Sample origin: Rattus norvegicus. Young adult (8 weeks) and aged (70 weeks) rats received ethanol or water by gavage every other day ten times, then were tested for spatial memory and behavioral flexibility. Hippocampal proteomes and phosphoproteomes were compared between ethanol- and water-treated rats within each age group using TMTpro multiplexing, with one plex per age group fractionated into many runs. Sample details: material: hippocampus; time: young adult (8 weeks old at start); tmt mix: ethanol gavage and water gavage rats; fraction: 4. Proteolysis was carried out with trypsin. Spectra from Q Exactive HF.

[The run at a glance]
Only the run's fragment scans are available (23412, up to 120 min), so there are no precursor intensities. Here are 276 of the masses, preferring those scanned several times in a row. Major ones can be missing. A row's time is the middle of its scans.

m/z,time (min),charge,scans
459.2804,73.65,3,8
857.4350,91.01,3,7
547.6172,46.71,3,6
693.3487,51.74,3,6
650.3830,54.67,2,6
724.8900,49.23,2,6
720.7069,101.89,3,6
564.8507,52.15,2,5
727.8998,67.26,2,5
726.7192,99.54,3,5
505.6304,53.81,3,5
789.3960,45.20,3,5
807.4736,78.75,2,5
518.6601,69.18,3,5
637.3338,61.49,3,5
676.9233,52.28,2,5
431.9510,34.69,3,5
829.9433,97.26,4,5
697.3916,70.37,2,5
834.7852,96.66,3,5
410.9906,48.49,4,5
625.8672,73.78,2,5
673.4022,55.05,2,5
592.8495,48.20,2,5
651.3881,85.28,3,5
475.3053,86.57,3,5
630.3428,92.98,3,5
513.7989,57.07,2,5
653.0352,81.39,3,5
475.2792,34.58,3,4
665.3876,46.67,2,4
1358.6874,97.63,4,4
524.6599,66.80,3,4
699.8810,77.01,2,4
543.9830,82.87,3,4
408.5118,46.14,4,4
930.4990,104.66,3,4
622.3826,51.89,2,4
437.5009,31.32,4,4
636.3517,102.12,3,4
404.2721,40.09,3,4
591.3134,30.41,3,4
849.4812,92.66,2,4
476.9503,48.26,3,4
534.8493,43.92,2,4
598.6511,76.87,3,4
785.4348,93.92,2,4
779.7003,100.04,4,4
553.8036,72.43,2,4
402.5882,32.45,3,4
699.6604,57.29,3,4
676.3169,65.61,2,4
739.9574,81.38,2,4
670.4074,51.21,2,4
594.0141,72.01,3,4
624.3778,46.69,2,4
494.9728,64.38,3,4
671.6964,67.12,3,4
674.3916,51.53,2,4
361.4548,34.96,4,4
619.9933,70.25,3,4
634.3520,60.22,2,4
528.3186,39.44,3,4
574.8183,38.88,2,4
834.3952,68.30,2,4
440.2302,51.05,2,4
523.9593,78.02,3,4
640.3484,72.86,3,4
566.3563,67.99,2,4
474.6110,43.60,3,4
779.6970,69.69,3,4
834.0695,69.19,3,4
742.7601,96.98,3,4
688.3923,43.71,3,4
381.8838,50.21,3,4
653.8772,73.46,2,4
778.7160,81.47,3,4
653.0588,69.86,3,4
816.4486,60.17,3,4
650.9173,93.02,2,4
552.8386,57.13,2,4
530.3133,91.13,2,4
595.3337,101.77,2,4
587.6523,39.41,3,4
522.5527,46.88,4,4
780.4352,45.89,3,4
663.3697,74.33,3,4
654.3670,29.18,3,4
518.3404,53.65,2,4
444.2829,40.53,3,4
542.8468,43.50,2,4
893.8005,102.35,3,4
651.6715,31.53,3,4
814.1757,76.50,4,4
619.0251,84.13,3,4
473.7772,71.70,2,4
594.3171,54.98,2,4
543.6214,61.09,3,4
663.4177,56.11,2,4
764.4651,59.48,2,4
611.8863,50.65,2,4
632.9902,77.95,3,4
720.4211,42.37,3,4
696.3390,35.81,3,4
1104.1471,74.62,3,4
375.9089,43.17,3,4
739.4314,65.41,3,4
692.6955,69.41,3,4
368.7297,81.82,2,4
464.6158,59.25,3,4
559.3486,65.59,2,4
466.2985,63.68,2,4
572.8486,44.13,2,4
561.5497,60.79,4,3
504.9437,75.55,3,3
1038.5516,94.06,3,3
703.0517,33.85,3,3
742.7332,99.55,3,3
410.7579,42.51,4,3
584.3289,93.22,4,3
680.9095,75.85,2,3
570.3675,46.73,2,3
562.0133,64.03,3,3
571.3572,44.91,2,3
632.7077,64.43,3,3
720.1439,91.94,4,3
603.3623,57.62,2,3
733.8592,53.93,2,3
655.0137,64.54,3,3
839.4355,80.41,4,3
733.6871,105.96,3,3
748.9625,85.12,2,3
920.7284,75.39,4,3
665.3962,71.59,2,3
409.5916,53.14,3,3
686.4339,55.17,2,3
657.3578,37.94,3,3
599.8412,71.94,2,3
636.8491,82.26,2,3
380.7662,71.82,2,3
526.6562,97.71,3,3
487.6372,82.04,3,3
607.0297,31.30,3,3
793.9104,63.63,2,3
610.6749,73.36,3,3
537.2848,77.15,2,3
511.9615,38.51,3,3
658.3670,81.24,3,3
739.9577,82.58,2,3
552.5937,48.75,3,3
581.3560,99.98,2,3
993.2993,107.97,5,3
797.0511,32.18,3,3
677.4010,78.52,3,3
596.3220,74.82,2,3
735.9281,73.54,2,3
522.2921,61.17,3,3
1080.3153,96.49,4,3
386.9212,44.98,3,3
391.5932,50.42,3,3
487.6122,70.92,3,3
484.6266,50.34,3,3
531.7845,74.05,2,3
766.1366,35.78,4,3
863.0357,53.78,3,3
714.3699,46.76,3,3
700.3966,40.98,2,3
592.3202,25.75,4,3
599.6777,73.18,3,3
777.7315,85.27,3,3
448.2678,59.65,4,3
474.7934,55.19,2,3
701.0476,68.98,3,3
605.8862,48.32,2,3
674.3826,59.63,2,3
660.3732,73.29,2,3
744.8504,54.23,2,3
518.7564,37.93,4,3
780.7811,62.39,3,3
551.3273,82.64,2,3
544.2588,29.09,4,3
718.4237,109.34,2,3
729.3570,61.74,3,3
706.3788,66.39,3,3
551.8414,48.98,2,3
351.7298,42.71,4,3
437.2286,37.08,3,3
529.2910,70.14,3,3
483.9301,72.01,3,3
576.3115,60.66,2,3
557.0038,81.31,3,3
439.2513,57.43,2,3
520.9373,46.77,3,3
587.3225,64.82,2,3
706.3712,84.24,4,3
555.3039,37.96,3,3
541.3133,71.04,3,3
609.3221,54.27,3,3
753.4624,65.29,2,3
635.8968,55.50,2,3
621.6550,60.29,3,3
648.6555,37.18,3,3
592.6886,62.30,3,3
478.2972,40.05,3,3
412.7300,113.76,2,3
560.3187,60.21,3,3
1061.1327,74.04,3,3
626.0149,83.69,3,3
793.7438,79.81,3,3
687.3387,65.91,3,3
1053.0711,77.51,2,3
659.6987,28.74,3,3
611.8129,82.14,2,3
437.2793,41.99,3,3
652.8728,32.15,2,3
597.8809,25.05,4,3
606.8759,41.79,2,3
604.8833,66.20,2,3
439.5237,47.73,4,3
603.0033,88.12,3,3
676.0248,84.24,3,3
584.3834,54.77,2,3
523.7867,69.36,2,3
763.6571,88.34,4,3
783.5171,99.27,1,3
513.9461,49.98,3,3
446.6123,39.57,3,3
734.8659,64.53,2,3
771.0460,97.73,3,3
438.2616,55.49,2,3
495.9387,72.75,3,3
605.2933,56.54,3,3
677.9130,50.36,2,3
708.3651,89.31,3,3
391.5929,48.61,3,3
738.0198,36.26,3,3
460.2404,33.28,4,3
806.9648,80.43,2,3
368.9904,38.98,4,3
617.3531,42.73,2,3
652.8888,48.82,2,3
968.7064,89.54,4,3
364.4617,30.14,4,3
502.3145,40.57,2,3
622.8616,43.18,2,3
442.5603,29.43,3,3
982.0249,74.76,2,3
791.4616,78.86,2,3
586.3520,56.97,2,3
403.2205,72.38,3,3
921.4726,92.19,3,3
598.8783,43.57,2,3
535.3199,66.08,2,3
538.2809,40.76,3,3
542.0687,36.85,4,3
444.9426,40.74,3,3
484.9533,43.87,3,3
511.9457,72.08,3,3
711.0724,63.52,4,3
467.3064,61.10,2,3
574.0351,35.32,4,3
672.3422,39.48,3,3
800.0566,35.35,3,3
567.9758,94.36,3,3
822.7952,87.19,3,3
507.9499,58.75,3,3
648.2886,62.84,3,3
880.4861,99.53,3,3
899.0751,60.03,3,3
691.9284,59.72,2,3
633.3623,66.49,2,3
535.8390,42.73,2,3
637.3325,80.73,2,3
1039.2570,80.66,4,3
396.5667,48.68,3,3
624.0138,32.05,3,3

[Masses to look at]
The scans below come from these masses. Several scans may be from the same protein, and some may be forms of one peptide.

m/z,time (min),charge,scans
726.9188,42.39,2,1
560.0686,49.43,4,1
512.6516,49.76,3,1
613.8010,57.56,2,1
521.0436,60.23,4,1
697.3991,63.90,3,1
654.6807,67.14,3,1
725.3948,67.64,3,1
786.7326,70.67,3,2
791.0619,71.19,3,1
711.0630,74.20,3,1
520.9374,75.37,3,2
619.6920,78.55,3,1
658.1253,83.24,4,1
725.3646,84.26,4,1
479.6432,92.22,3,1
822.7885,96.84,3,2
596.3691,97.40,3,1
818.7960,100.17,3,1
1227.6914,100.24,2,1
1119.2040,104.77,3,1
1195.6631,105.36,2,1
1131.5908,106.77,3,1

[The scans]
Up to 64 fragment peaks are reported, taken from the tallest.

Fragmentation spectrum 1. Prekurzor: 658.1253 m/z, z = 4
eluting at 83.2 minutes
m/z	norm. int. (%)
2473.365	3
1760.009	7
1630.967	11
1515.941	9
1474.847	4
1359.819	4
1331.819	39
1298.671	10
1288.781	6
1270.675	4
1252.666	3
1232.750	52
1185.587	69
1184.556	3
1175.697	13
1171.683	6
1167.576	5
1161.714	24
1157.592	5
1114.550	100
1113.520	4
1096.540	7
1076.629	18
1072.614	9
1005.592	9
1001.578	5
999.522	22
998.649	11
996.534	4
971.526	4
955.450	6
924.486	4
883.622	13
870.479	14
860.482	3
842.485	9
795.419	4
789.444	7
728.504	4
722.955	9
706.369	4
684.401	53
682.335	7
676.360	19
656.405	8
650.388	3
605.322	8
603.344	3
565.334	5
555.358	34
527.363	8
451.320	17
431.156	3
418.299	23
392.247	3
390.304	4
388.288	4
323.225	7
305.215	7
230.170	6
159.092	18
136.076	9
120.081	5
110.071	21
Potential peptides:
1. [+304.2071]-LHEWEDALVAYDK[+304.2071]K[+304.2071]	very strong
Protein: Serine/threonine-protein kinase mTOR (Mtor, P42346)
Fragment annotation: imm H (110.07), imm Y (136.08), imm W (159.09), cleaved tag (305.22), a1 (390.30), b1 (418.30), int. WED (431.16), y1 (451.32), a2 (527.36), b2 (555.36), a3 (656.41), b3 (684.40), y7++ (722.96), a4 (842.49), b4 (870.48), y2 (883.62), a5 (971.53), y3 (998.65), b5 (999.52), b6-H2O (1096.54), b6 (1114.55), a7 (1157.59), y4 (1161.71), b7-H2O (1167.58), b7 (1185.59), y5 (1232.75), a8 (1270.68), b8 (1298.67), y6 (1331.82), y8 (1515.94), y9 (1630.97), y10 (1760.01)

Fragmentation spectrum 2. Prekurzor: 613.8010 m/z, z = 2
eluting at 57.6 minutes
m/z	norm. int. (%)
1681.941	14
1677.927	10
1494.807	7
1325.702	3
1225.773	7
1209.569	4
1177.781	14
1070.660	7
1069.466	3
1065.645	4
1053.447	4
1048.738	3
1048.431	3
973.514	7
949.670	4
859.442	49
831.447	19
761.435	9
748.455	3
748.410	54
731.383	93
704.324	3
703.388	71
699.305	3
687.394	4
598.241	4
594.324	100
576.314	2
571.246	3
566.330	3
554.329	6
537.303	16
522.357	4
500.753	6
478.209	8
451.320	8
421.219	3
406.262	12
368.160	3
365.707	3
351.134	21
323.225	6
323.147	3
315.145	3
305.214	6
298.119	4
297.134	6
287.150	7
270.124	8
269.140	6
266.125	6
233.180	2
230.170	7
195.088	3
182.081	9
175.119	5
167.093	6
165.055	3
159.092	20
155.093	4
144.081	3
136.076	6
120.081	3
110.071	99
Potential peptides:
1. [+304.2071]-TMGHQWY	very strong
Protein: Cytochrome c oxidase subunit 2 (Mt-co2, P00406)
Fragment annotation: imm H (110.07), imm Y (136.08), imm W (159.09), int. GH-CO (167.09), y1 (182.08), int. GH (195.09), int. HQ (266.13), int. QW-CO (287.15), cleaved tag (305.21), int. QW (315.15), int. GHQ (323.15), y2 (368.16), b1 (406.26), b5-H2O++ (421.22), y3-H2O (478.21), b2 (537.30), a3 (566.33), b3-H2O (576.31), b3 (594.32), a4 (703.39), b4 (731.38), a5 (831.45), b5 (859.44)

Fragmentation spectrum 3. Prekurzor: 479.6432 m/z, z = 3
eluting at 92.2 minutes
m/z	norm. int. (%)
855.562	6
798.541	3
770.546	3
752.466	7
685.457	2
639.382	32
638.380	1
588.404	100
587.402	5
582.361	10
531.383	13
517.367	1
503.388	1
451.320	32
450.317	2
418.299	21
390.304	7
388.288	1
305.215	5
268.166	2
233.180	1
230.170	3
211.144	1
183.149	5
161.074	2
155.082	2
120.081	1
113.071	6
Potential peptides:
1. [+304.2071]-LLGPLGMK[+304.2071]	very strong
Protein: Glycogen debranching enzyme (Agl, A6HVA9)
Fragment annotation: int. GP (155.08), int. PL-CO (183.15), int. PL (211.14), int. LGP (268.17), cleaved tag (305.22), a1 (390.30), b1 (418.30), y1 (451.32), a2 (503.39), b2 (531.38), y2 (582.36), b3 (588.40), y3 (639.38), b4 (685.46), y4 (752.47), a5 (770.55), b5 (798.54), b6 (855.56)

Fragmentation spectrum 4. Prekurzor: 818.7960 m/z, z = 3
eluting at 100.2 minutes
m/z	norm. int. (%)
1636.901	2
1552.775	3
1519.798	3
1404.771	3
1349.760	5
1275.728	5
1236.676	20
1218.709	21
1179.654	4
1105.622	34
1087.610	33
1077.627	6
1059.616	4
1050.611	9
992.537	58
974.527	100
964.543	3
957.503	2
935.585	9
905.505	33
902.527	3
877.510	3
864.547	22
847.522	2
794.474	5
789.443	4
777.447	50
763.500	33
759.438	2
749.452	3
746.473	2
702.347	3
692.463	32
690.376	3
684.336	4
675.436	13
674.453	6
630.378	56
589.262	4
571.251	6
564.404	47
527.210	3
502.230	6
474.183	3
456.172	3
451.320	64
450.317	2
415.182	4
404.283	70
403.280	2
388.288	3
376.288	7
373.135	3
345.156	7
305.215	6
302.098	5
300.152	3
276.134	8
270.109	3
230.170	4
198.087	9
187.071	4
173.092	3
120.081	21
Potential peptides:
1. [+304.2071]-VPEFQSLIGEDATAQLK[+304.2071]	very strong
Protein: Mannose-6-phosphate isomerase (Mpi, Q68FX1)
Fragment annotation: imm F (120.08), int. AT (173.09), int. GE (187.07), int. FQ (276.13), int. GED (302.10), cleaved tag (305.22), int. GEDA (373.14), a1 (376.29), b1 (404.28), int. IGED (415.18), y1 (451.32), int. PEFQ (502.23), y2 (564.40), int. PEFQS (589.26), b3 (630.38), y3-H2O (674.45), y3-NH3 (675.44), y3 (692.46), int. PEFQSL (702.35), y4-NH3 (746.47), a4 (749.45), b4-H2O (759.44), y4 (763.50), b4 (777.45), y5-NH3 (847.52), y5 (864.55), a5 (877.51), b5 (905.51), y6 (935.59), a6 (964.54), b6-H2O (974.53), b6 (992.54), y7 (1050.61), a7 (1077.63), b7-H2O (1087.61), b7 (1105.62), y8 (1179.65), b8 (1218.71), y9 (1236.68), b9 (1275.73), y10 (1349.76), b10 (1404.77), b11 (1519.80)

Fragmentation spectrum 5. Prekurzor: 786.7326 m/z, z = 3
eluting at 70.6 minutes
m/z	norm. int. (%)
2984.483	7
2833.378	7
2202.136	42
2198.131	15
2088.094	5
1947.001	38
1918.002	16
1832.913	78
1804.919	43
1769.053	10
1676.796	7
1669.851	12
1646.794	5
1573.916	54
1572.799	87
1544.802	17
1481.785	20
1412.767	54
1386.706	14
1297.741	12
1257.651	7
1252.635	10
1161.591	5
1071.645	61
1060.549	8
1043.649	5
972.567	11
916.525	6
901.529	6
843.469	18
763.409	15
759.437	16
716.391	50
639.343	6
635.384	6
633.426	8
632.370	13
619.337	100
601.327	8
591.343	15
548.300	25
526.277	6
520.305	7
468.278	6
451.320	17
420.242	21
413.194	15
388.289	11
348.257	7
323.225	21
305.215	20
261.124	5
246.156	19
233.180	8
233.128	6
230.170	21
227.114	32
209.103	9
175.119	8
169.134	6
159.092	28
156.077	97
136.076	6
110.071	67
Potential peptides:
1. [+304.2071]-YGNK[+304.2071]PEDC[+57.0215]PYLWAH	very strong
Protein: Glycogen debranching enzyme (Agl, A6HVA9)
Fragment annotation: imm H (110.07), imm Y (136.08), y1 (156.08), imm W (159.09), y2-H2O (209.10), y2 (227.11), int. PY-CO (233.13), int. PY (261.12), cleaved tag (305.22), y3 (413.19), b1 (468.28), y4 (526.28), b3 (639.34), a4 (1043.65), b4 (1071.65), b6 (1297.74), b7 (1412.77), a8 (1544.80), b8 (1572.80), b9 (1669.85), a10 (1804.92), b10 (1832.91)

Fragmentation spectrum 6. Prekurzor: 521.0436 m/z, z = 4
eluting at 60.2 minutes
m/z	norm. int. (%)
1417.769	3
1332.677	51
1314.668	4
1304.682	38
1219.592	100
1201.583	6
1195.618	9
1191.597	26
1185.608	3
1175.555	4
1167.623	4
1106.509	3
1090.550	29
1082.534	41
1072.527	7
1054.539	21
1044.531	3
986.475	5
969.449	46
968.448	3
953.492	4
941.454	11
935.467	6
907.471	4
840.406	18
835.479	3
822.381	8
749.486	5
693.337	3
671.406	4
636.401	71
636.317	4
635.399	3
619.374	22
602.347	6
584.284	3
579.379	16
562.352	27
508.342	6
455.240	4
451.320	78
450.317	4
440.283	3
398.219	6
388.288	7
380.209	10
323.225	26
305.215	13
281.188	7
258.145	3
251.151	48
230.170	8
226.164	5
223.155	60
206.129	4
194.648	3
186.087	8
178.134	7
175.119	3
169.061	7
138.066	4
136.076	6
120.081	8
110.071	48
Potential peptides:
1. [+304.2071]-HIFGESDELIGQK[+304.2071]	very strong
Protein: Triosephosphate isomerase (Tpi1, P48500)
Fragment annotation: imm H (110.07), imm F (120.08), int. GQ (186.09), y1++ (226.16), cleaved tag (305.22), y1 (451.32), y2-NH3 (562.35), y2 (579.38), y3-NH3 (619.37), y3 (636.40), y4 (749.49), b7 (1090.55), a8 (1191.60), b8-H2O (1201.58), b8 (1219.59), a9 (1304.68), b9-H2O (1314.67), b9 (1332.68)

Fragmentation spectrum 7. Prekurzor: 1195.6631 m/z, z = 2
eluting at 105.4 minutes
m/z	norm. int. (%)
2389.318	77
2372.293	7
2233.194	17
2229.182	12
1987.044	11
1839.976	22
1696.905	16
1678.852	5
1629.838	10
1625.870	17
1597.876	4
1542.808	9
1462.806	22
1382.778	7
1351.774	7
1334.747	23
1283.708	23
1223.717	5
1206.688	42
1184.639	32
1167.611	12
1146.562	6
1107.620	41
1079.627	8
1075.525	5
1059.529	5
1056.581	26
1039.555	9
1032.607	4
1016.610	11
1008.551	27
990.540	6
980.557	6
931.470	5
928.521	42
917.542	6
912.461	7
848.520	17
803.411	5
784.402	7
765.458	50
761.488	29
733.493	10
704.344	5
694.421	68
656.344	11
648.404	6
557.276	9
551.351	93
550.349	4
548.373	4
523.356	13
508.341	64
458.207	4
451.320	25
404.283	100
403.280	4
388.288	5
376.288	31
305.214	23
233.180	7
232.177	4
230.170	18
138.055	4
Potential peptides:
1. [+304.2071]-VFPLSC[+57.0215]VVQQYAWGK[+304.2071]	very strong
Protein: Mannose-6-phosphate isomerase (Mpi, Q68FX1)
Fragment annotation: cleaved tag (305.21), a1 (376.29), b1 (404.28), y1 (451.32), int. PLSC[+57.0215] (458.21), y2 (508.34), a2 (523.36), b2 (551.35), int. PLSC[+57.0215]V (557.28), b3 (648.40), int. PLSC[+57.0215]VV (656.34), y3 (694.42), a4 (733.49), b4 (761.49), y4 (765.46), b5 (848.52), y5 (928.52), a6 (980.56), b6-H2O (990.54), b6 (1008.55), y6-NH3 (1039.56), y6 (1056.58), a7 (1079.63), b7 (1107.62), y7-NH3 (1167.61), y7 (1184.64), b8 (1206.69), y8 (1283.71), b9 (1334.75), y9 (1382.78), b10 (1462.81), y10 (1542.81), a11 (1597.88), b11 (1625.87), y11 (1629.84), b12 (1696.91), y13 (1839.98), y14 (1987.04)

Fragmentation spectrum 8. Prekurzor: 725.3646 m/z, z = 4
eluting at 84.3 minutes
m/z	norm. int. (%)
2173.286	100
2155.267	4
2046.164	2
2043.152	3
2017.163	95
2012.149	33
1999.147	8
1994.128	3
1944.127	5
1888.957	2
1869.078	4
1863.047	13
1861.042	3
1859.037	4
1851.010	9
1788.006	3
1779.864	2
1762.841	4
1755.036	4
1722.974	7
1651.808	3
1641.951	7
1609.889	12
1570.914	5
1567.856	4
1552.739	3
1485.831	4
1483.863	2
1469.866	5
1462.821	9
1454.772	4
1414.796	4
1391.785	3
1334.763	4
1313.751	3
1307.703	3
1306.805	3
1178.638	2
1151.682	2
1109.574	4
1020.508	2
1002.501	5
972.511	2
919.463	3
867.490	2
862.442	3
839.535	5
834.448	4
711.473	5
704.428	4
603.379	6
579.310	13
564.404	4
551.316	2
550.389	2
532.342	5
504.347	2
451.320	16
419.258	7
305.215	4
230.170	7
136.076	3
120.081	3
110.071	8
Potential peptides:
1. [+304.2071]-Q[-17.0265]YPWGTVQVENEAHC[+57.0215]DFVK[+304.2071]	moderate
Protein: Septin (Septin6, A0A8I6AA08), if the peptide is right
Fragment annotation: imm H (110.07), imm F (120.08), imm Y (136.08), cleaved tag (305.22), y1 (451.32), y2 (550.39), a2 (551.32), b2 (579.31), a4 (834.45), b4 (862.44), b5 (919.46), y5 (972.51), b6-H2O (1002.50), b6 (1020.51), y6 (1109.57), y10 (1552.74), y11 (1651.81), y12-NH3 (1762.84), y12 (1779.86)

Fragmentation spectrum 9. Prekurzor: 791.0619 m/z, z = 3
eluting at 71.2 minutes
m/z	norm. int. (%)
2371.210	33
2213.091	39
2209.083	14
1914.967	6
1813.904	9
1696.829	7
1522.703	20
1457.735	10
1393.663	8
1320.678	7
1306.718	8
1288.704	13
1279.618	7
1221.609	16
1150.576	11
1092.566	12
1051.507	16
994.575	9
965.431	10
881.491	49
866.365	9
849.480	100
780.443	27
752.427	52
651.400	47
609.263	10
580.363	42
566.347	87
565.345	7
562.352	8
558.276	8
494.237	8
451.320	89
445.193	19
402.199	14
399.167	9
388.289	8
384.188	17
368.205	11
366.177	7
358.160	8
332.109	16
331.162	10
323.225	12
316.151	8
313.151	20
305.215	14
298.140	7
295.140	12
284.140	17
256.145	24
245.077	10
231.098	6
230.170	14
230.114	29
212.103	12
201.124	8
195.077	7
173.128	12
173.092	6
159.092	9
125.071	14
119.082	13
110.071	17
Potential peptides:
1. LSDELVQEHVEGGEPWDK[+304.2071]	very strong
Protein: Acetylserotonin O-methyltransferase-like (Asmtl, A0A8I6AKB0)
Fragment annotation: imm H (110.07), imm W (159.09), a2 (173.13), b2 (201.12), int. DE (245.08), int. PW-CO (256.15), int. PW (284.14), b3-H2O (298.14), cleaved tag (305.22), b3 (316.15), int. SDE (332.11), int. DEL (358.16), int. EHV (366.18), y3-NH3++ (368.21), int. PWD (399.17), b4 (445.19), y1 (451.32), int. VQEH (494.24), b5 (558.28), y2 (566.35), y3 (752.43), y4 (849.48), b9 (1051.51), y7 (1092.57), b10 (1150.58), y8 (1221.61), b11 (1279.62), y9 (1320.68), b13 (1393.66), y10 (1457.74), b14 (1522.70), y12-H2O (1696.83), y13 (1813.90)

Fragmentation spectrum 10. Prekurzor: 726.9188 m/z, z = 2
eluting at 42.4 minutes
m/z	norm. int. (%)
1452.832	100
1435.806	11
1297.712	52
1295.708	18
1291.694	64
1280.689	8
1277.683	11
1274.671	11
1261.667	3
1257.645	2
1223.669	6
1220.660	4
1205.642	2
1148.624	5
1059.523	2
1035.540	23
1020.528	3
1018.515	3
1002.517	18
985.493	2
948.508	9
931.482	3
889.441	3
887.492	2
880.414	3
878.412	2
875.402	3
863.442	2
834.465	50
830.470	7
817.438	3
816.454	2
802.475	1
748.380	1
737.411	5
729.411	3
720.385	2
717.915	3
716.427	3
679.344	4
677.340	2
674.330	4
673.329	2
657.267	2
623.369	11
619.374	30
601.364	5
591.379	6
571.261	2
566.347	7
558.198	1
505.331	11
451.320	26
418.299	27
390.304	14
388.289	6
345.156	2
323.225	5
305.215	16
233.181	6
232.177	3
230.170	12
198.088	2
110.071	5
Potential peptides:
1. [+304.2071]-ISNPNGDK[+304.2071]	very strong
Protein: Actin-related protein 2/3 complex subunit 2 (Arpc2, P85970)
Fragment annotation: cleaved tag (305.22), a1 (390.30), b1 (418.30), y1 (451.32), b2 (505.33), y2 (566.35), a3 (591.38), b3-H2O (601.36), b3 (619.37), y3 (623.37), b4 (716.43), p-H2O++ (717.92), y4-NH3 (720.39), y4 (737.41), a5 (802.48), y5-H2O (816.45), y5-NH3 (817.44), b5 (830.47), y5 (834.47), b6 (887.49), y6-NH3 (931.48), y6 (948.51), b7-NH3 (985.49), b7 (1002.52), y7-NH3 (1018.52), y7 (1035.54), p (1452.83)

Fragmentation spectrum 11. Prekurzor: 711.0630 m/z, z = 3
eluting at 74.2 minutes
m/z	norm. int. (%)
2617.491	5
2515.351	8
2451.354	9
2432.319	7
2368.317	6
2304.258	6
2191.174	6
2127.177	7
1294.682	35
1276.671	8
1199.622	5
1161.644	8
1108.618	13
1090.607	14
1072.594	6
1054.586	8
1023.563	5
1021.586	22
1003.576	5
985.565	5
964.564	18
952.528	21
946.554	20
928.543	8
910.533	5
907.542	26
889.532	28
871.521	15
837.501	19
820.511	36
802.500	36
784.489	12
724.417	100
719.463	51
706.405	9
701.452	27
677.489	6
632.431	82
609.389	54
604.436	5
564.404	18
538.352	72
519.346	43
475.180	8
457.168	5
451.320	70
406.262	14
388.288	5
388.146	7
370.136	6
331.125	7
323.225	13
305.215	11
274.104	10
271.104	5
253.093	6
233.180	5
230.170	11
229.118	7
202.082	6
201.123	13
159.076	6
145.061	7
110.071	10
Potential peptides:
1. [+304.2071]-TLLSTSGGSADIDASK[+304.2071]	very strong
Protein: RCG37902 (Lrrc8b, A6K5Q4)
Fragment annotation: int. SG (145.06), int. SA (159.08), int. LS (201.12), int. SGG (202.08), int. DI (229.12), int. SAD (274.10), cleaved tag (305.22), int. GSAD (331.13), b1 (406.26), y1 (451.32), b2 (519.35), y2 (538.35), a3 (604.44), y3 (609.39), b3 (632.43), b4-H2O (701.45), y4-H2O (706.41), b4 (719.46), y4 (724.42), b5-H2O (802.50), b5 (820.51), y5 (837.50), b6-H2O (889.53), b6 (907.54), b7-H2O (946.55), y6 (952.53), b7 (964.56), b8-H2O (1003.58), b8 (1021.59), y7 (1023.56), b9-H2O (1090.61), b9 (1108.62), b10-H2O (1161.64), b11-H2O (1276.67), b11 (1294.68)

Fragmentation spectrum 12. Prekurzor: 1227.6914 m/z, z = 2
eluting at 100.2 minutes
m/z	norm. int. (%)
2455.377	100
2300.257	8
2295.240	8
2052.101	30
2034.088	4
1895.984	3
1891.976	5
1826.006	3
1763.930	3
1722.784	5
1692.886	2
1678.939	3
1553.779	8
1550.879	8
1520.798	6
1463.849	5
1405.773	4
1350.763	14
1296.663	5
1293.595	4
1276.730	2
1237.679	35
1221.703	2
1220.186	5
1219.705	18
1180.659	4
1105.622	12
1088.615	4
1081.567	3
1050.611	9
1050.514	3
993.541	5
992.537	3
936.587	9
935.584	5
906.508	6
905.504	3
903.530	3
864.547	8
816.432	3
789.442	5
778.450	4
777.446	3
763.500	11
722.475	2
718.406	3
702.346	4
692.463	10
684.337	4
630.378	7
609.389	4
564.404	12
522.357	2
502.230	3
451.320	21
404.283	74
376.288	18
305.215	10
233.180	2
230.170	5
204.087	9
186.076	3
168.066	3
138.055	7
The same neutral mass as scan 4, at another charge and at about the same time. Shared peaks include scan 4's b7, y1, y2, y3, y4, y5, y6 and y7.
Potential peptides:
1. [+304.2071]-VPEFQSLIGEDATAQLK[+304.2071]	very strong
Protein: Mannose-6-phosphate isomerase (Mpi, Q68FX1)
Fragment annotation: cleaved tag (305.22), a1 (376.29), b1 (404.28), y1 (451.32), int. PEFQ (502.23), y2 (564.40), b3 (630.38), y3 (692.46), int. PEFQSL (702.35), y4 (763.50), b4 (777.45), y5 (864.55), b5 (905.50), y6 (935.58), b6 (992.54), y7 (1050.61), b7 (1105.62), y16-NH3 (2034.09)

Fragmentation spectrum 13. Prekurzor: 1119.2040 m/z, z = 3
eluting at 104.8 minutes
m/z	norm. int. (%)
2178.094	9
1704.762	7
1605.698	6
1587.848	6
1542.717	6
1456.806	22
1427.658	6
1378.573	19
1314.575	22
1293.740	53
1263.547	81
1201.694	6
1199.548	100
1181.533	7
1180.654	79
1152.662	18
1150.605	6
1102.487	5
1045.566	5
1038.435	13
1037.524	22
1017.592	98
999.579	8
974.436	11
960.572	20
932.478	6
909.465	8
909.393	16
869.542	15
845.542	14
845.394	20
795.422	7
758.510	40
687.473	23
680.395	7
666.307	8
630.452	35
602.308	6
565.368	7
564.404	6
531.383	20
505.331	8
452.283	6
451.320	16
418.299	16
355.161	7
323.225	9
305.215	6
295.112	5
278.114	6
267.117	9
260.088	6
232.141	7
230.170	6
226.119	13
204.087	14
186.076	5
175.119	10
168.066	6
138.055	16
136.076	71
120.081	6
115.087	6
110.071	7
Potential peptides:
1. [+304.2071]-LLVGASDGYLYMYNLDPQEGGEC[+57.0215]ALM[+15.9949]R	very strong
Protein: WD repeat domain phosphoinositide-interacting protein 2 (Wipi2, Q6AY57)
Fragment annotation: imm Y (136.08), y1 (175.12), int. PQ (226.12), int. SDG (260.09), int. YM-CO (267.12), int. YN (278.11), int. YM (295.11), cleaved tag (305.22), int. PQE (355.16), b1 (418.30), b2 (531.38), y5-CH4SO (602.31), b3 (630.45), y5 (666.31), b4 (687.47), b5 (758.51), y8-CH4SO (845.39), b6 (845.54), y8 (909.39), b7 (960.57), y9-CH4SO (974.44), b8-H2O (999.58), b8 (1017.59), y9 (1038.44), a9 (1152.66), b9 (1180.65), y11-CH4SO (1199.55), y11 (1263.55), b10 (1293.74), y12-CH4SO (1314.58), y12 (1378.57), y13-CH4SO (1427.66), b11 (1456.81), b12 (1587.85), y14 (1605.70), y15-CH4SO (1704.76)

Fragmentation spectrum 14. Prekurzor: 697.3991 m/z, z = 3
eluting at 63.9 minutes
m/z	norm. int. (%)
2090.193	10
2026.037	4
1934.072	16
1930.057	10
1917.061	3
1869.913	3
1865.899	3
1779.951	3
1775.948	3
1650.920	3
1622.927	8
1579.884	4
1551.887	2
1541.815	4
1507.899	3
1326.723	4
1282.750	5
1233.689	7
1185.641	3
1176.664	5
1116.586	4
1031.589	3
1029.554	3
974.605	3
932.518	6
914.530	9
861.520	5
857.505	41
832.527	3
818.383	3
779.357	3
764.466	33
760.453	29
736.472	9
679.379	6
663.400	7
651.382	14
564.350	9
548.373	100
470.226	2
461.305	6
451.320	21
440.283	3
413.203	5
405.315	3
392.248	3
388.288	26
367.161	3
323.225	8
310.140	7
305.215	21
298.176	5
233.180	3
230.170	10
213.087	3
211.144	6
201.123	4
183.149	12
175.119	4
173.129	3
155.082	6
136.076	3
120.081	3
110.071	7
Potential peptides:
1. LSMK[+304.2071]PLSDGPPDPK[+304.2071]	very strong
Protein: Brefeldin A-inhibited guanine nucleotide-exchange protein 1 (Arfgef1, D4A631)
Fragment annotation: int. GP (155.08), a2 (173.13), int. PL-CO (183.15), b2 (201.12), int. PL (211.14), int. PD (213.09), int. PLS (298.18), cleaved tag (305.22), int. PPD (310.14), int. DGPP (367.16), int. PLSD (413.20), y1 (451.32), int. PLSDG (470.23), y2 (548.37), int. MK[+304.2071] (564.35), int. SMK[+304.2071] (651.38), y3 (663.40), a4 (736.47), y4 (760.45), b4 (764.47), y5 (857.51), b5 (861.52), y6 (914.53), b6 (974.61), y7 (1029.55), y8 (1116.59), b8 (1176.66), b9 (1233.69), y10 (1326.72), p (2090.19)

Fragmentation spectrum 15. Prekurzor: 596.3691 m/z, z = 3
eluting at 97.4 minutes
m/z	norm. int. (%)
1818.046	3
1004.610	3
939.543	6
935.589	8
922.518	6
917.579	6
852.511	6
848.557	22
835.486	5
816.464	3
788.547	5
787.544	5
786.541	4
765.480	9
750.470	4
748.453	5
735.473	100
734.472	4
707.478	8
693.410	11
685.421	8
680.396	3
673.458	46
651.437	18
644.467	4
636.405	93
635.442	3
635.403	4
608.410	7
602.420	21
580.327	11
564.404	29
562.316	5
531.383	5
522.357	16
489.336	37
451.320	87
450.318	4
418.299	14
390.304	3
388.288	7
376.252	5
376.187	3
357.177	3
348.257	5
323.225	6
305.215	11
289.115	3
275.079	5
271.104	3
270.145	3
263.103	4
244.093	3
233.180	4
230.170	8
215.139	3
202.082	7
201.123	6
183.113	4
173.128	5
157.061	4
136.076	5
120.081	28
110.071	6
Potential peptides:
1. [+304.2071]-LAFVLSSNSLK[+304.2071]	very strong
Protein: Kelch-like family member 13 (Klhl13, F1LM44)
Fragment annotation: imm F (120.08), int. LS-CO (173.13), int. LS-H2O (183.11), int. LS (201.12), int. SN (202.08), int. SSN-H2O (271.10), int. SSN (289.12), cleaved tag (305.22), a1 (390.30), b1 (418.30), y1 (451.32), b2 (489.34), y2 (564.40), a3 (608.41), b3 (636.41), y3 (651.44), a4 (707.48), b4 (735.47), y4-NH3 (748.45), y4 (765.48), y5-NH3 (835.49), b5 (848.56), y5 (852.51), b6-H2O (917.58), y6-NH3 (922.52), b6 (935.59), y6 (939.54), b7-H2O (1004.61)

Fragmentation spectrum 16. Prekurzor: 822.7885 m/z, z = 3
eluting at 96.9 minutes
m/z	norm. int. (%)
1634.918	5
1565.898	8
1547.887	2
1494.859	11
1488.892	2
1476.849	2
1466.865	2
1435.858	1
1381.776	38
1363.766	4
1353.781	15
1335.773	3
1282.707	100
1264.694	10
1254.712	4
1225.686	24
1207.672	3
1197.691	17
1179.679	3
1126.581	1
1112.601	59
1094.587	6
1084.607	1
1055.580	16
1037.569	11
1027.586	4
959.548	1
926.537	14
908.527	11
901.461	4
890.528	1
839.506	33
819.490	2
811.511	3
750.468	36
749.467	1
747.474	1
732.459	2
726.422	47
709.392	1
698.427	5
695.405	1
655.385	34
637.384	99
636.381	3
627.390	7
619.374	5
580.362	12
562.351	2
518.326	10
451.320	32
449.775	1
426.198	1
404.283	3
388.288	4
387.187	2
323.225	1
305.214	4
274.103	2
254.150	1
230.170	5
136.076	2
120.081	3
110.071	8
Potential peptides:
1. [+304.2071]-VNHALSEGLGVIAC[+47.9847]IGEK[+304.2071]	strong
Protein: Triosephosphate isomerase (Tpi1, P48500)
Fragment annotation: imm H (110.07), int. SEG (274.10), cleaved tag (305.21), int. LSEG (387.19), b1 (404.28), y1 (451.32), b2 (518.33), y2-H2O (562.35), y2 (580.36), y3-H2O (619.37), a3 (627.39), y3 (637.38), b3 (655.39), a4 (698.43), b4-NH3 (709.39), b4 (726.42), y4-H2O (732.46), y4 (750.47), a5 (811.51), b5 (839.51), y5 (901.46), b6-H2O (908.53), b6 (926.54), a7 (1027.59), b7-H2O (1037.57), b7 (1055.58), a8 (1084.61), b8-H2O (1094.59), b8 (1112.60), a9 (1197.69), b9-H2O (1207.67), b9 (1225.69), a10 (1254.71), b10-H2O (1264.69), b10 (1282.71), a11 (1353.78), b11-H2O (1363.77), b11 (1381.78), a12 (1466.87), b12-H2O (1476.85), b12 (1494.86), b13-H2O (1547.89), b13 (1565.90)

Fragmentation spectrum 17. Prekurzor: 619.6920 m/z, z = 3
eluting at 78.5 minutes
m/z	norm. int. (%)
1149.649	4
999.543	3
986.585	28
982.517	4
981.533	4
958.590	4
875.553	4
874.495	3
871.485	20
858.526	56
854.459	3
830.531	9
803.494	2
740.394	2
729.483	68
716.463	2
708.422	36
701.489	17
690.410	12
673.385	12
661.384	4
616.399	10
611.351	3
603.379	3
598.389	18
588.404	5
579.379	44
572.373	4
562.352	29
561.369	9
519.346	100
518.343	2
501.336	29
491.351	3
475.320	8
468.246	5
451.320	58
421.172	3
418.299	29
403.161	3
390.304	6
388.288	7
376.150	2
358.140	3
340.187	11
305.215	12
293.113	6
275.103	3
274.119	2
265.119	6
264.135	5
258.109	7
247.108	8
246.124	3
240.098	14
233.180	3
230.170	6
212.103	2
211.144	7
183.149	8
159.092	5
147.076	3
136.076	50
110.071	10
Potential peptides:
1. [+304.2071]-LTPLEQYEQK[+304.2071]	very strong
Protein: Amyloid beta precursor like protein 1 (Aplp1, A6J9X4)
Fragment annotation: imm Y (136.08), int. PL-CO (183.15), int. PL (211.14), int. EQ-H2O (240.10), int. EQ (258.11), int. YE-CO (265.12), int. YE-H2O (275.10), int. YE (293.11), cleaved tag (305.22), int. PLE (340.19), a1 (390.30), int. EQY-H2O (403.16), b1 (418.30), int. EQY (421.17), y1 (451.32), int. PLEQ (468.25), a2 (491.35), b2-H2O (501.34), b2 (519.35), y2-H2O (561.37), y2-NH3 (562.35), y2 (579.38), a3 (588.40), b3-H2O (598.39), b3 (616.40), y3-H2O (690.41), a4 (701.49), y3 (708.42), b4 (729.48), a5 (830.53), y4-NH3 (854.46), b5 (858.53), y4 (871.49), a6 (958.59), y5-H2O (981.53), y5-NH3 (982.52), b6 (986.59), y5 (999.54), b7 (1149.65)

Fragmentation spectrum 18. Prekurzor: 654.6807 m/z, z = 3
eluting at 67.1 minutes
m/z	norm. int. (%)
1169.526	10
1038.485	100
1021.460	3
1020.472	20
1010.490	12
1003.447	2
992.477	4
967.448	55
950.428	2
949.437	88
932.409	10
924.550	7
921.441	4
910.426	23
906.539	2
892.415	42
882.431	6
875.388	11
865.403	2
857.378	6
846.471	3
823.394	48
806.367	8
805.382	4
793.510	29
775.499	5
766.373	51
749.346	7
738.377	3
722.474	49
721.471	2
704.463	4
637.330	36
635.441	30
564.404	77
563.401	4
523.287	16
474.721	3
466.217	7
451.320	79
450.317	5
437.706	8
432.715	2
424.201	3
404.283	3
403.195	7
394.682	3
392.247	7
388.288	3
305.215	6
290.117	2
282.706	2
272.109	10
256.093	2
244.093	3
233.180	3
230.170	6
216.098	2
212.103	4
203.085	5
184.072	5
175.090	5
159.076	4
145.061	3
Potential peptides:
1. [+304.2071]-SMNEGSGAMASALK[+304.2071]	very strong
Protein: Mannose-6-phosphate isomerase (Mpi, Q68FX1)
Fragment annotation: int. GS (145.06), int. AS (159.08), int. AM-CO (175.09), int. AM (203.09), int. SGA (216.10), int. NE (244.09), int. MAS-H2O (272.11), y2++ (282.71), int. MAS (290.12), cleaved tag (305.22), b1 (392.25), y1 (451.32), b2 (523.29), y2 (564.40), y3 (635.44), b3 (637.33), y4-H2O (704.46), y4 (722.47), a4 (738.38), b4-NH3 (749.35), b4 (766.37), y5-H2O (775.50), y5 (793.51), b5-H2O (805.38), b5-NH3 (806.37), b5 (823.39), a6 (882.43), b6-H2O (892.42), y6-H2O (906.54), b6 (910.43), y6 (924.55), b7-H2O (949.44), b7-NH3 (950.43), b7 (967.45), a8 (1010.49), b8-H2O (1020.47), b8-NH3 (1021.46), b8 (1038.49), b9 (1169.53)

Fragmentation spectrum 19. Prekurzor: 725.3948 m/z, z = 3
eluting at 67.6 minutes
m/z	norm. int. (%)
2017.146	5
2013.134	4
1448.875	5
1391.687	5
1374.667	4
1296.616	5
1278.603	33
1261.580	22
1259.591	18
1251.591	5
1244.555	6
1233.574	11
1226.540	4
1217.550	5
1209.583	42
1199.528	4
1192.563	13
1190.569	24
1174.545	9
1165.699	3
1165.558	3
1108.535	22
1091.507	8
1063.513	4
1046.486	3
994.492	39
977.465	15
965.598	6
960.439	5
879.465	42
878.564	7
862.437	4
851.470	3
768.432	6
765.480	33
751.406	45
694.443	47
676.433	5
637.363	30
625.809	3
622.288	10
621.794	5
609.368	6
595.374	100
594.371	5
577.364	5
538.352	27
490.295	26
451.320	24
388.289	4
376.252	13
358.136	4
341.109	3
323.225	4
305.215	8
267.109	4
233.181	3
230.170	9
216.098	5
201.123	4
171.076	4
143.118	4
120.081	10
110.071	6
Potential peptides:
1. [+304.2071]-ANFNQDNTSLAVGSK[+304.2071]	very strong
Protein: WD repeat domain phosphoinositide-interacting protein 2 (Wipi2, Q6AY57)
Fragment annotation: imm F (120.08), int. SL (201.12), int. NT (216.10), cleaved tag (305.22), int. NQD (358.14), b1 (376.25), y1 (451.32), b2 (490.30), y2 (538.35), y3-H2O (577.36), y3 (595.37), a3 (609.37), b3 (637.36), y4-H2O (676.43), y4 (694.44), b4 (751.41), y5 (765.48), a5 (851.47), b5-NH3 (862.44), y6 (878.56), b5 (879.47), y7 (965.60), b6-NH3 (977.47), b6 (994.49), b7-NH3 (1091.51), b7 (1108.54), b8-NH3 (1192.56), b8 (1209.58), b9-H2O (1278.60), b9 (1296.62), b10-H2O (1391.69)

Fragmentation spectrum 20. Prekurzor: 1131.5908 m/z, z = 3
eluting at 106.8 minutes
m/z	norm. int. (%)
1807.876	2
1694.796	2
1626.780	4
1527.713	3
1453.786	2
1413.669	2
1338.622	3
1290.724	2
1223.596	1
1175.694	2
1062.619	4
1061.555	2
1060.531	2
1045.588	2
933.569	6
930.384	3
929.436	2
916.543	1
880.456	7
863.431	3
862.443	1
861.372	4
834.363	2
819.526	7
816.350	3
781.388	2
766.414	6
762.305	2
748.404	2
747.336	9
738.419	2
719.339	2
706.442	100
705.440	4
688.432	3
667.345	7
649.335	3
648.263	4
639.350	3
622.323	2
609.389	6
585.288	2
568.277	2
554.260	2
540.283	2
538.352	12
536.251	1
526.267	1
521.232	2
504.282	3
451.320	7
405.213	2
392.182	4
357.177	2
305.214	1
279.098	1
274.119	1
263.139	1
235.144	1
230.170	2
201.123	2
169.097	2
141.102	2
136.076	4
Potential peptides:
1. VYGSFLVNPESGYNVSLLYDLENLPASK[+304.2071]	very strong
Protein: Actin-related protein 2/3 complex subunit 2 (Arpc2, P85970)
Fragment annotation: imm Y (136.08), int. PA-CO (141.10), int. PA (169.10), int. SL (201.12), a2 (235.14), b2 (263.14), int. YD (279.10), cleaved tag (305.21), int. LEN (357.18), int. LYD (392.18), int. GSFL (405.21), y1 (451.32), a5 (526.27), b5-H2O (536.25), y2 (538.35), b5 (554.26), y3 (609.39), a6 (639.35), int. PESGYN (648.26), b6-H2O (649.34), b6 (667.35), y4-H2O (688.43), y4 (706.44), a7 (738.42), b7-H2O (748.40), b7 (766.41), y5 (819.53), b8-H2O (862.44), b8-NH3 (863.43), b8 (880.46), y6-NH3 (916.54), y6 (933.57), y7-NH3 (1045.59), y7 (1062.62), y8 (1175.69), y9 (1290.72), b13 (1413.67), y10 (1453.79), b14 (1527.71), b15 (1626.78)

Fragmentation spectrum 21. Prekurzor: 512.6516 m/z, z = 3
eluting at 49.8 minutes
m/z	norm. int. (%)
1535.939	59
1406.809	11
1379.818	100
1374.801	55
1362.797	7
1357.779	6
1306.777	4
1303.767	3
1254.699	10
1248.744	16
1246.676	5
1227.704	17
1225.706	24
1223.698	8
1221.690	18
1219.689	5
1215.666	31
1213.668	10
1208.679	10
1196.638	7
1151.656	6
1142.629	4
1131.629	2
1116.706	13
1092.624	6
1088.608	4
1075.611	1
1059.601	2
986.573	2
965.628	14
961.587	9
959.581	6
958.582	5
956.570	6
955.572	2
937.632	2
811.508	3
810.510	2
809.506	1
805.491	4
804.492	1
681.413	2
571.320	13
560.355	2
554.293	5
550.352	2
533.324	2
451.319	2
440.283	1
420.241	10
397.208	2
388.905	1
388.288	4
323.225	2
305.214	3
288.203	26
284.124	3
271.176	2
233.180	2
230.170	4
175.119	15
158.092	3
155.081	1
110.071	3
Potential peptides:
1. [+304.2071]-DLK[+304.2071]PGELR	very strong
Protein: Cytochrome c oxidase subunit 2 (Mt-co2, P00406)
Fragment annotation: y1-NH3 (158.09), y1 (175.12), y2-NH3 (271.18), int. PGE (284.12), y2 (288.20), cleaved tag (305.21), int. PGEL (397.21), b1 (420.24), b2 (533.32), y5-NH3 (554.29), b5++ (560.36), y5 (571.32), b7++ (681.41), a3 (937.63), b3 (965.63), y7 (1116.71), b6 (1248.74), p (1535.94)

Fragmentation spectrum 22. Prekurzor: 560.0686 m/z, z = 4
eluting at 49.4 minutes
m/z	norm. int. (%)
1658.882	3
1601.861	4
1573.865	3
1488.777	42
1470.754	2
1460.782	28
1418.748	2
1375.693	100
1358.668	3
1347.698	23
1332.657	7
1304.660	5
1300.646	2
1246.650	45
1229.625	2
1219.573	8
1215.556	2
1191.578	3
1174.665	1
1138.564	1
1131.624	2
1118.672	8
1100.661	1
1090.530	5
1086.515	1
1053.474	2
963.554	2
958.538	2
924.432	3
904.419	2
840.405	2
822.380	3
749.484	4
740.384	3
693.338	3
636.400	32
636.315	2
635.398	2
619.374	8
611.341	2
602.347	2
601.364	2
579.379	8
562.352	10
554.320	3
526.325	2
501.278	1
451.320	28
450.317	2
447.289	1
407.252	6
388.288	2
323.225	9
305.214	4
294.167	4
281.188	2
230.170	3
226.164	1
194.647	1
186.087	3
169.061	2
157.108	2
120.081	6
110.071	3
Relative to scan 6, this peptide measures about 156.10 Da heavier. Shared peaks include that scan's y1, y1++, y2, y3 and y4. Shifted by that mass: that scan's b7 to 1246.65 (b8 here), b8 to 1375.69 (b9 here), b9 to 1488.78 (b10 here).
Potential peptides:
1. [+304.2071]-RHIFGESDELIGQK[+304.2071]	very strong
Protein: Triosephosphate isomerase (Tpi1, P48500)
Fragment annotation: imm H (110.07), imm F (120.08), int. GQ (186.09), y1++ (226.16), cleaved tag (305.21), y1 (451.32), y2-NH3 (562.35), y2 (579.38), y3-NH3 (619.37), y3 (636.40), y4 (749.48), b7 (1131.62), b8-NH3 (1229.63), b8 (1246.65), a9 (1347.70), b9-NH3 (1358.67), b9 (1375.69), a10 (1460.78), b10-H2O (1470.75), b10 (1488.78), a11 (1573.87), b11 (1601.86), b12 (1658.88)

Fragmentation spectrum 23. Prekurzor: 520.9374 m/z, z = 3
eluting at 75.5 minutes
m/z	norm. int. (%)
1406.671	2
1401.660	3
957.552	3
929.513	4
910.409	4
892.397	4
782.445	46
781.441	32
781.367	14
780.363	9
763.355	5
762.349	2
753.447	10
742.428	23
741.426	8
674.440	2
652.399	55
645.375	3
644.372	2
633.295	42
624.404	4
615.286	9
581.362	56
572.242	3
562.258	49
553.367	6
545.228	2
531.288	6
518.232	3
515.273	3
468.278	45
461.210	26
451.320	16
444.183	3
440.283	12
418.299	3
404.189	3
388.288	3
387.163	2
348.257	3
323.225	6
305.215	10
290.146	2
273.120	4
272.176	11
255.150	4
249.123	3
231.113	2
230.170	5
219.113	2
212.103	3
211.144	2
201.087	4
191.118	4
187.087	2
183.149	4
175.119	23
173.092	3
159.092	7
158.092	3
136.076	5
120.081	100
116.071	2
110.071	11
Potential peptides:
1. [+304.2071]-YLAEFATGNDR	very strong
Protein: 14-3-3 protein epsilon (Ywhae, P62260)
Fragment annotation: imm F (120.08), imm Y (136.08), y1-NH3 (158.09), int. AT (173.09), y1 (175.12), int. FA-CO (191.12), int. AE (201.09), int. FA (219.11), y2-NH3 (273.12), y2 (290.15), cleaved tag (305.22), y3-NH3 (387.16), y3 (404.19), a1 (440.28), y4-NH3 (444.18), y4 (461.21), b1 (468.28), y5-NH3 (545.23), a2 (553.37), y5 (562.26), b2 (581.36), y6-H2O (615.29), a3 (624.40), y6 (633.30), b3 (652.40), a4 (753.45), y7-H2O (762.35), y7 (780.36), b4 (781.44)

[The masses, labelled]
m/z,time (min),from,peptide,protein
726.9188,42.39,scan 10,[+304.2071]-ISNPNGDK[+304.2071],Arpc2
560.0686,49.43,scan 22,[+304.2071]-RHIFGESDELIGQK[+304.2071],Tpi1
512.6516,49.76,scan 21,[+304.2071]-DLK[+304.2071]PGELR,Mt-co2
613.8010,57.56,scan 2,[+304.2071]-TMGHQWY,Mt-co2
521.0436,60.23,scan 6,[+304.2071]-HIFGESDELIGQK[+304.2071],Tpi1
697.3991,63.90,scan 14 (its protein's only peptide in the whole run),LSMK[+304.2071]PLSDGPPDPK[+304.2071],Arfgef1 (rests on one peptide)
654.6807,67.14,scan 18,[+304.2071]-SMNEGSGAMASALK[+304.2071],Mpi
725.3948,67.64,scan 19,[+304.2071]-ANFNQDNTSLAVGSK[+304.2071],Wipi2
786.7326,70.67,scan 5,[+304.2071]-YGNK[+304.2071]PEDC[+57.0215]PYLWAH,Agl
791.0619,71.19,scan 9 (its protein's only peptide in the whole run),LSDELVQEHVEGGEPWDK[+304.2071],Asmtl (rests on one peptide)
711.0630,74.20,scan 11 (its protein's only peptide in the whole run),[+304.2071]-TLLSTSGGSADIDASK[+304.2071],Lrrc8b (rests on one peptide)
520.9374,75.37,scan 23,[+304.2071]-YLAEFATGNDR,Ywhae
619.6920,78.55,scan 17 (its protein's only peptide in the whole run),[+304.2071]-LTPLEQYEQK[+304.2071],Aplp1 (rests on one peptide)
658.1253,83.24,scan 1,[+304.2071]-LHEWEDALVAYDK[+304.2071]K[+304.2071],Mtor
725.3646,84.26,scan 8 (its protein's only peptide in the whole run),[+304.2071]-Q[-17.0265]YPWGTVQVENEAHC[+57.0215]DFVK[+304.2071] (uncertain),"Septin6, if the peptide is right (rests on one peptide)"
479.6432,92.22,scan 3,[+304.2071]-LLGPLGMK[+304.2071],Agl
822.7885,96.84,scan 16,[+304.2071]-VNHALSEGLGVIAC[+47.9847]IGEK[+304.2071],Tpi1
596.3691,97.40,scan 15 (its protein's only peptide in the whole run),[+304.2071]-LAFVLSSNSLK[+304.2071],Klhl13 (rests on one peptide)
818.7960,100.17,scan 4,[+304.2071]-VPEFQSLIGEDATAQLK[+304.2071],Mpi
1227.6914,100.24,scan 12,[+304.2071]-VPEFQSLIGEDATAQLK[+304.2071],Mpi
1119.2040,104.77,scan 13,[+304.2071]-LLVGASDGYLYMYNLDPQEGGEC[+57.0215]ALM[+15.9949]R,Wipi2
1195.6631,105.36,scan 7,[+304.2071]-VFPLSC[+57.0215]VVQQYAWGK[+304.2071],Mpi
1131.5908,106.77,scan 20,VYGSFLVNPESGYNVSLLYDLENLPASK[+304.2071],Arpc2

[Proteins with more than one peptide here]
- Scans 2 and 21: 2 peptides of Cytochrome c oxidase subunit 2 (Mt-co2, P00406). These scans cover residues 99-105 and 127-134 of its 227 residues.
- Scans 3 and 5: 2 peptides of Glycogen debranching enzyme (Agl, A6HVA9). These scans cover residues 495-508 and 1408-1415 of its 1532 residues.
- Scans 4, 7, 12 and 18: 3 peptides of Mannose-6-phosphate isomerase (Mpi, Q68FX1). These scans cover residues 6-20, 164-180 and 182-195 of its 423 residues.
- Scans 6, 16 and 22: 3 peptides of Triosephosphate isomerase (Tpi1, P48500). These scans cover residues 100-131 of its 249 residues.
- Scans 10 and 20: 2 peptides of Actin-related protein 2/3 complex subunit 2 (Arpc2, P85970). These scans cover residues 45-52 and 79-106 of its 300 residues.
- Scans 13 and 19: 2 peptides of WD repeat domain phosphoinositide-interacting protein 2 (Wipi2, Q6AY57). These scans cover residues 18-32 and 327-353 of its 445 residues.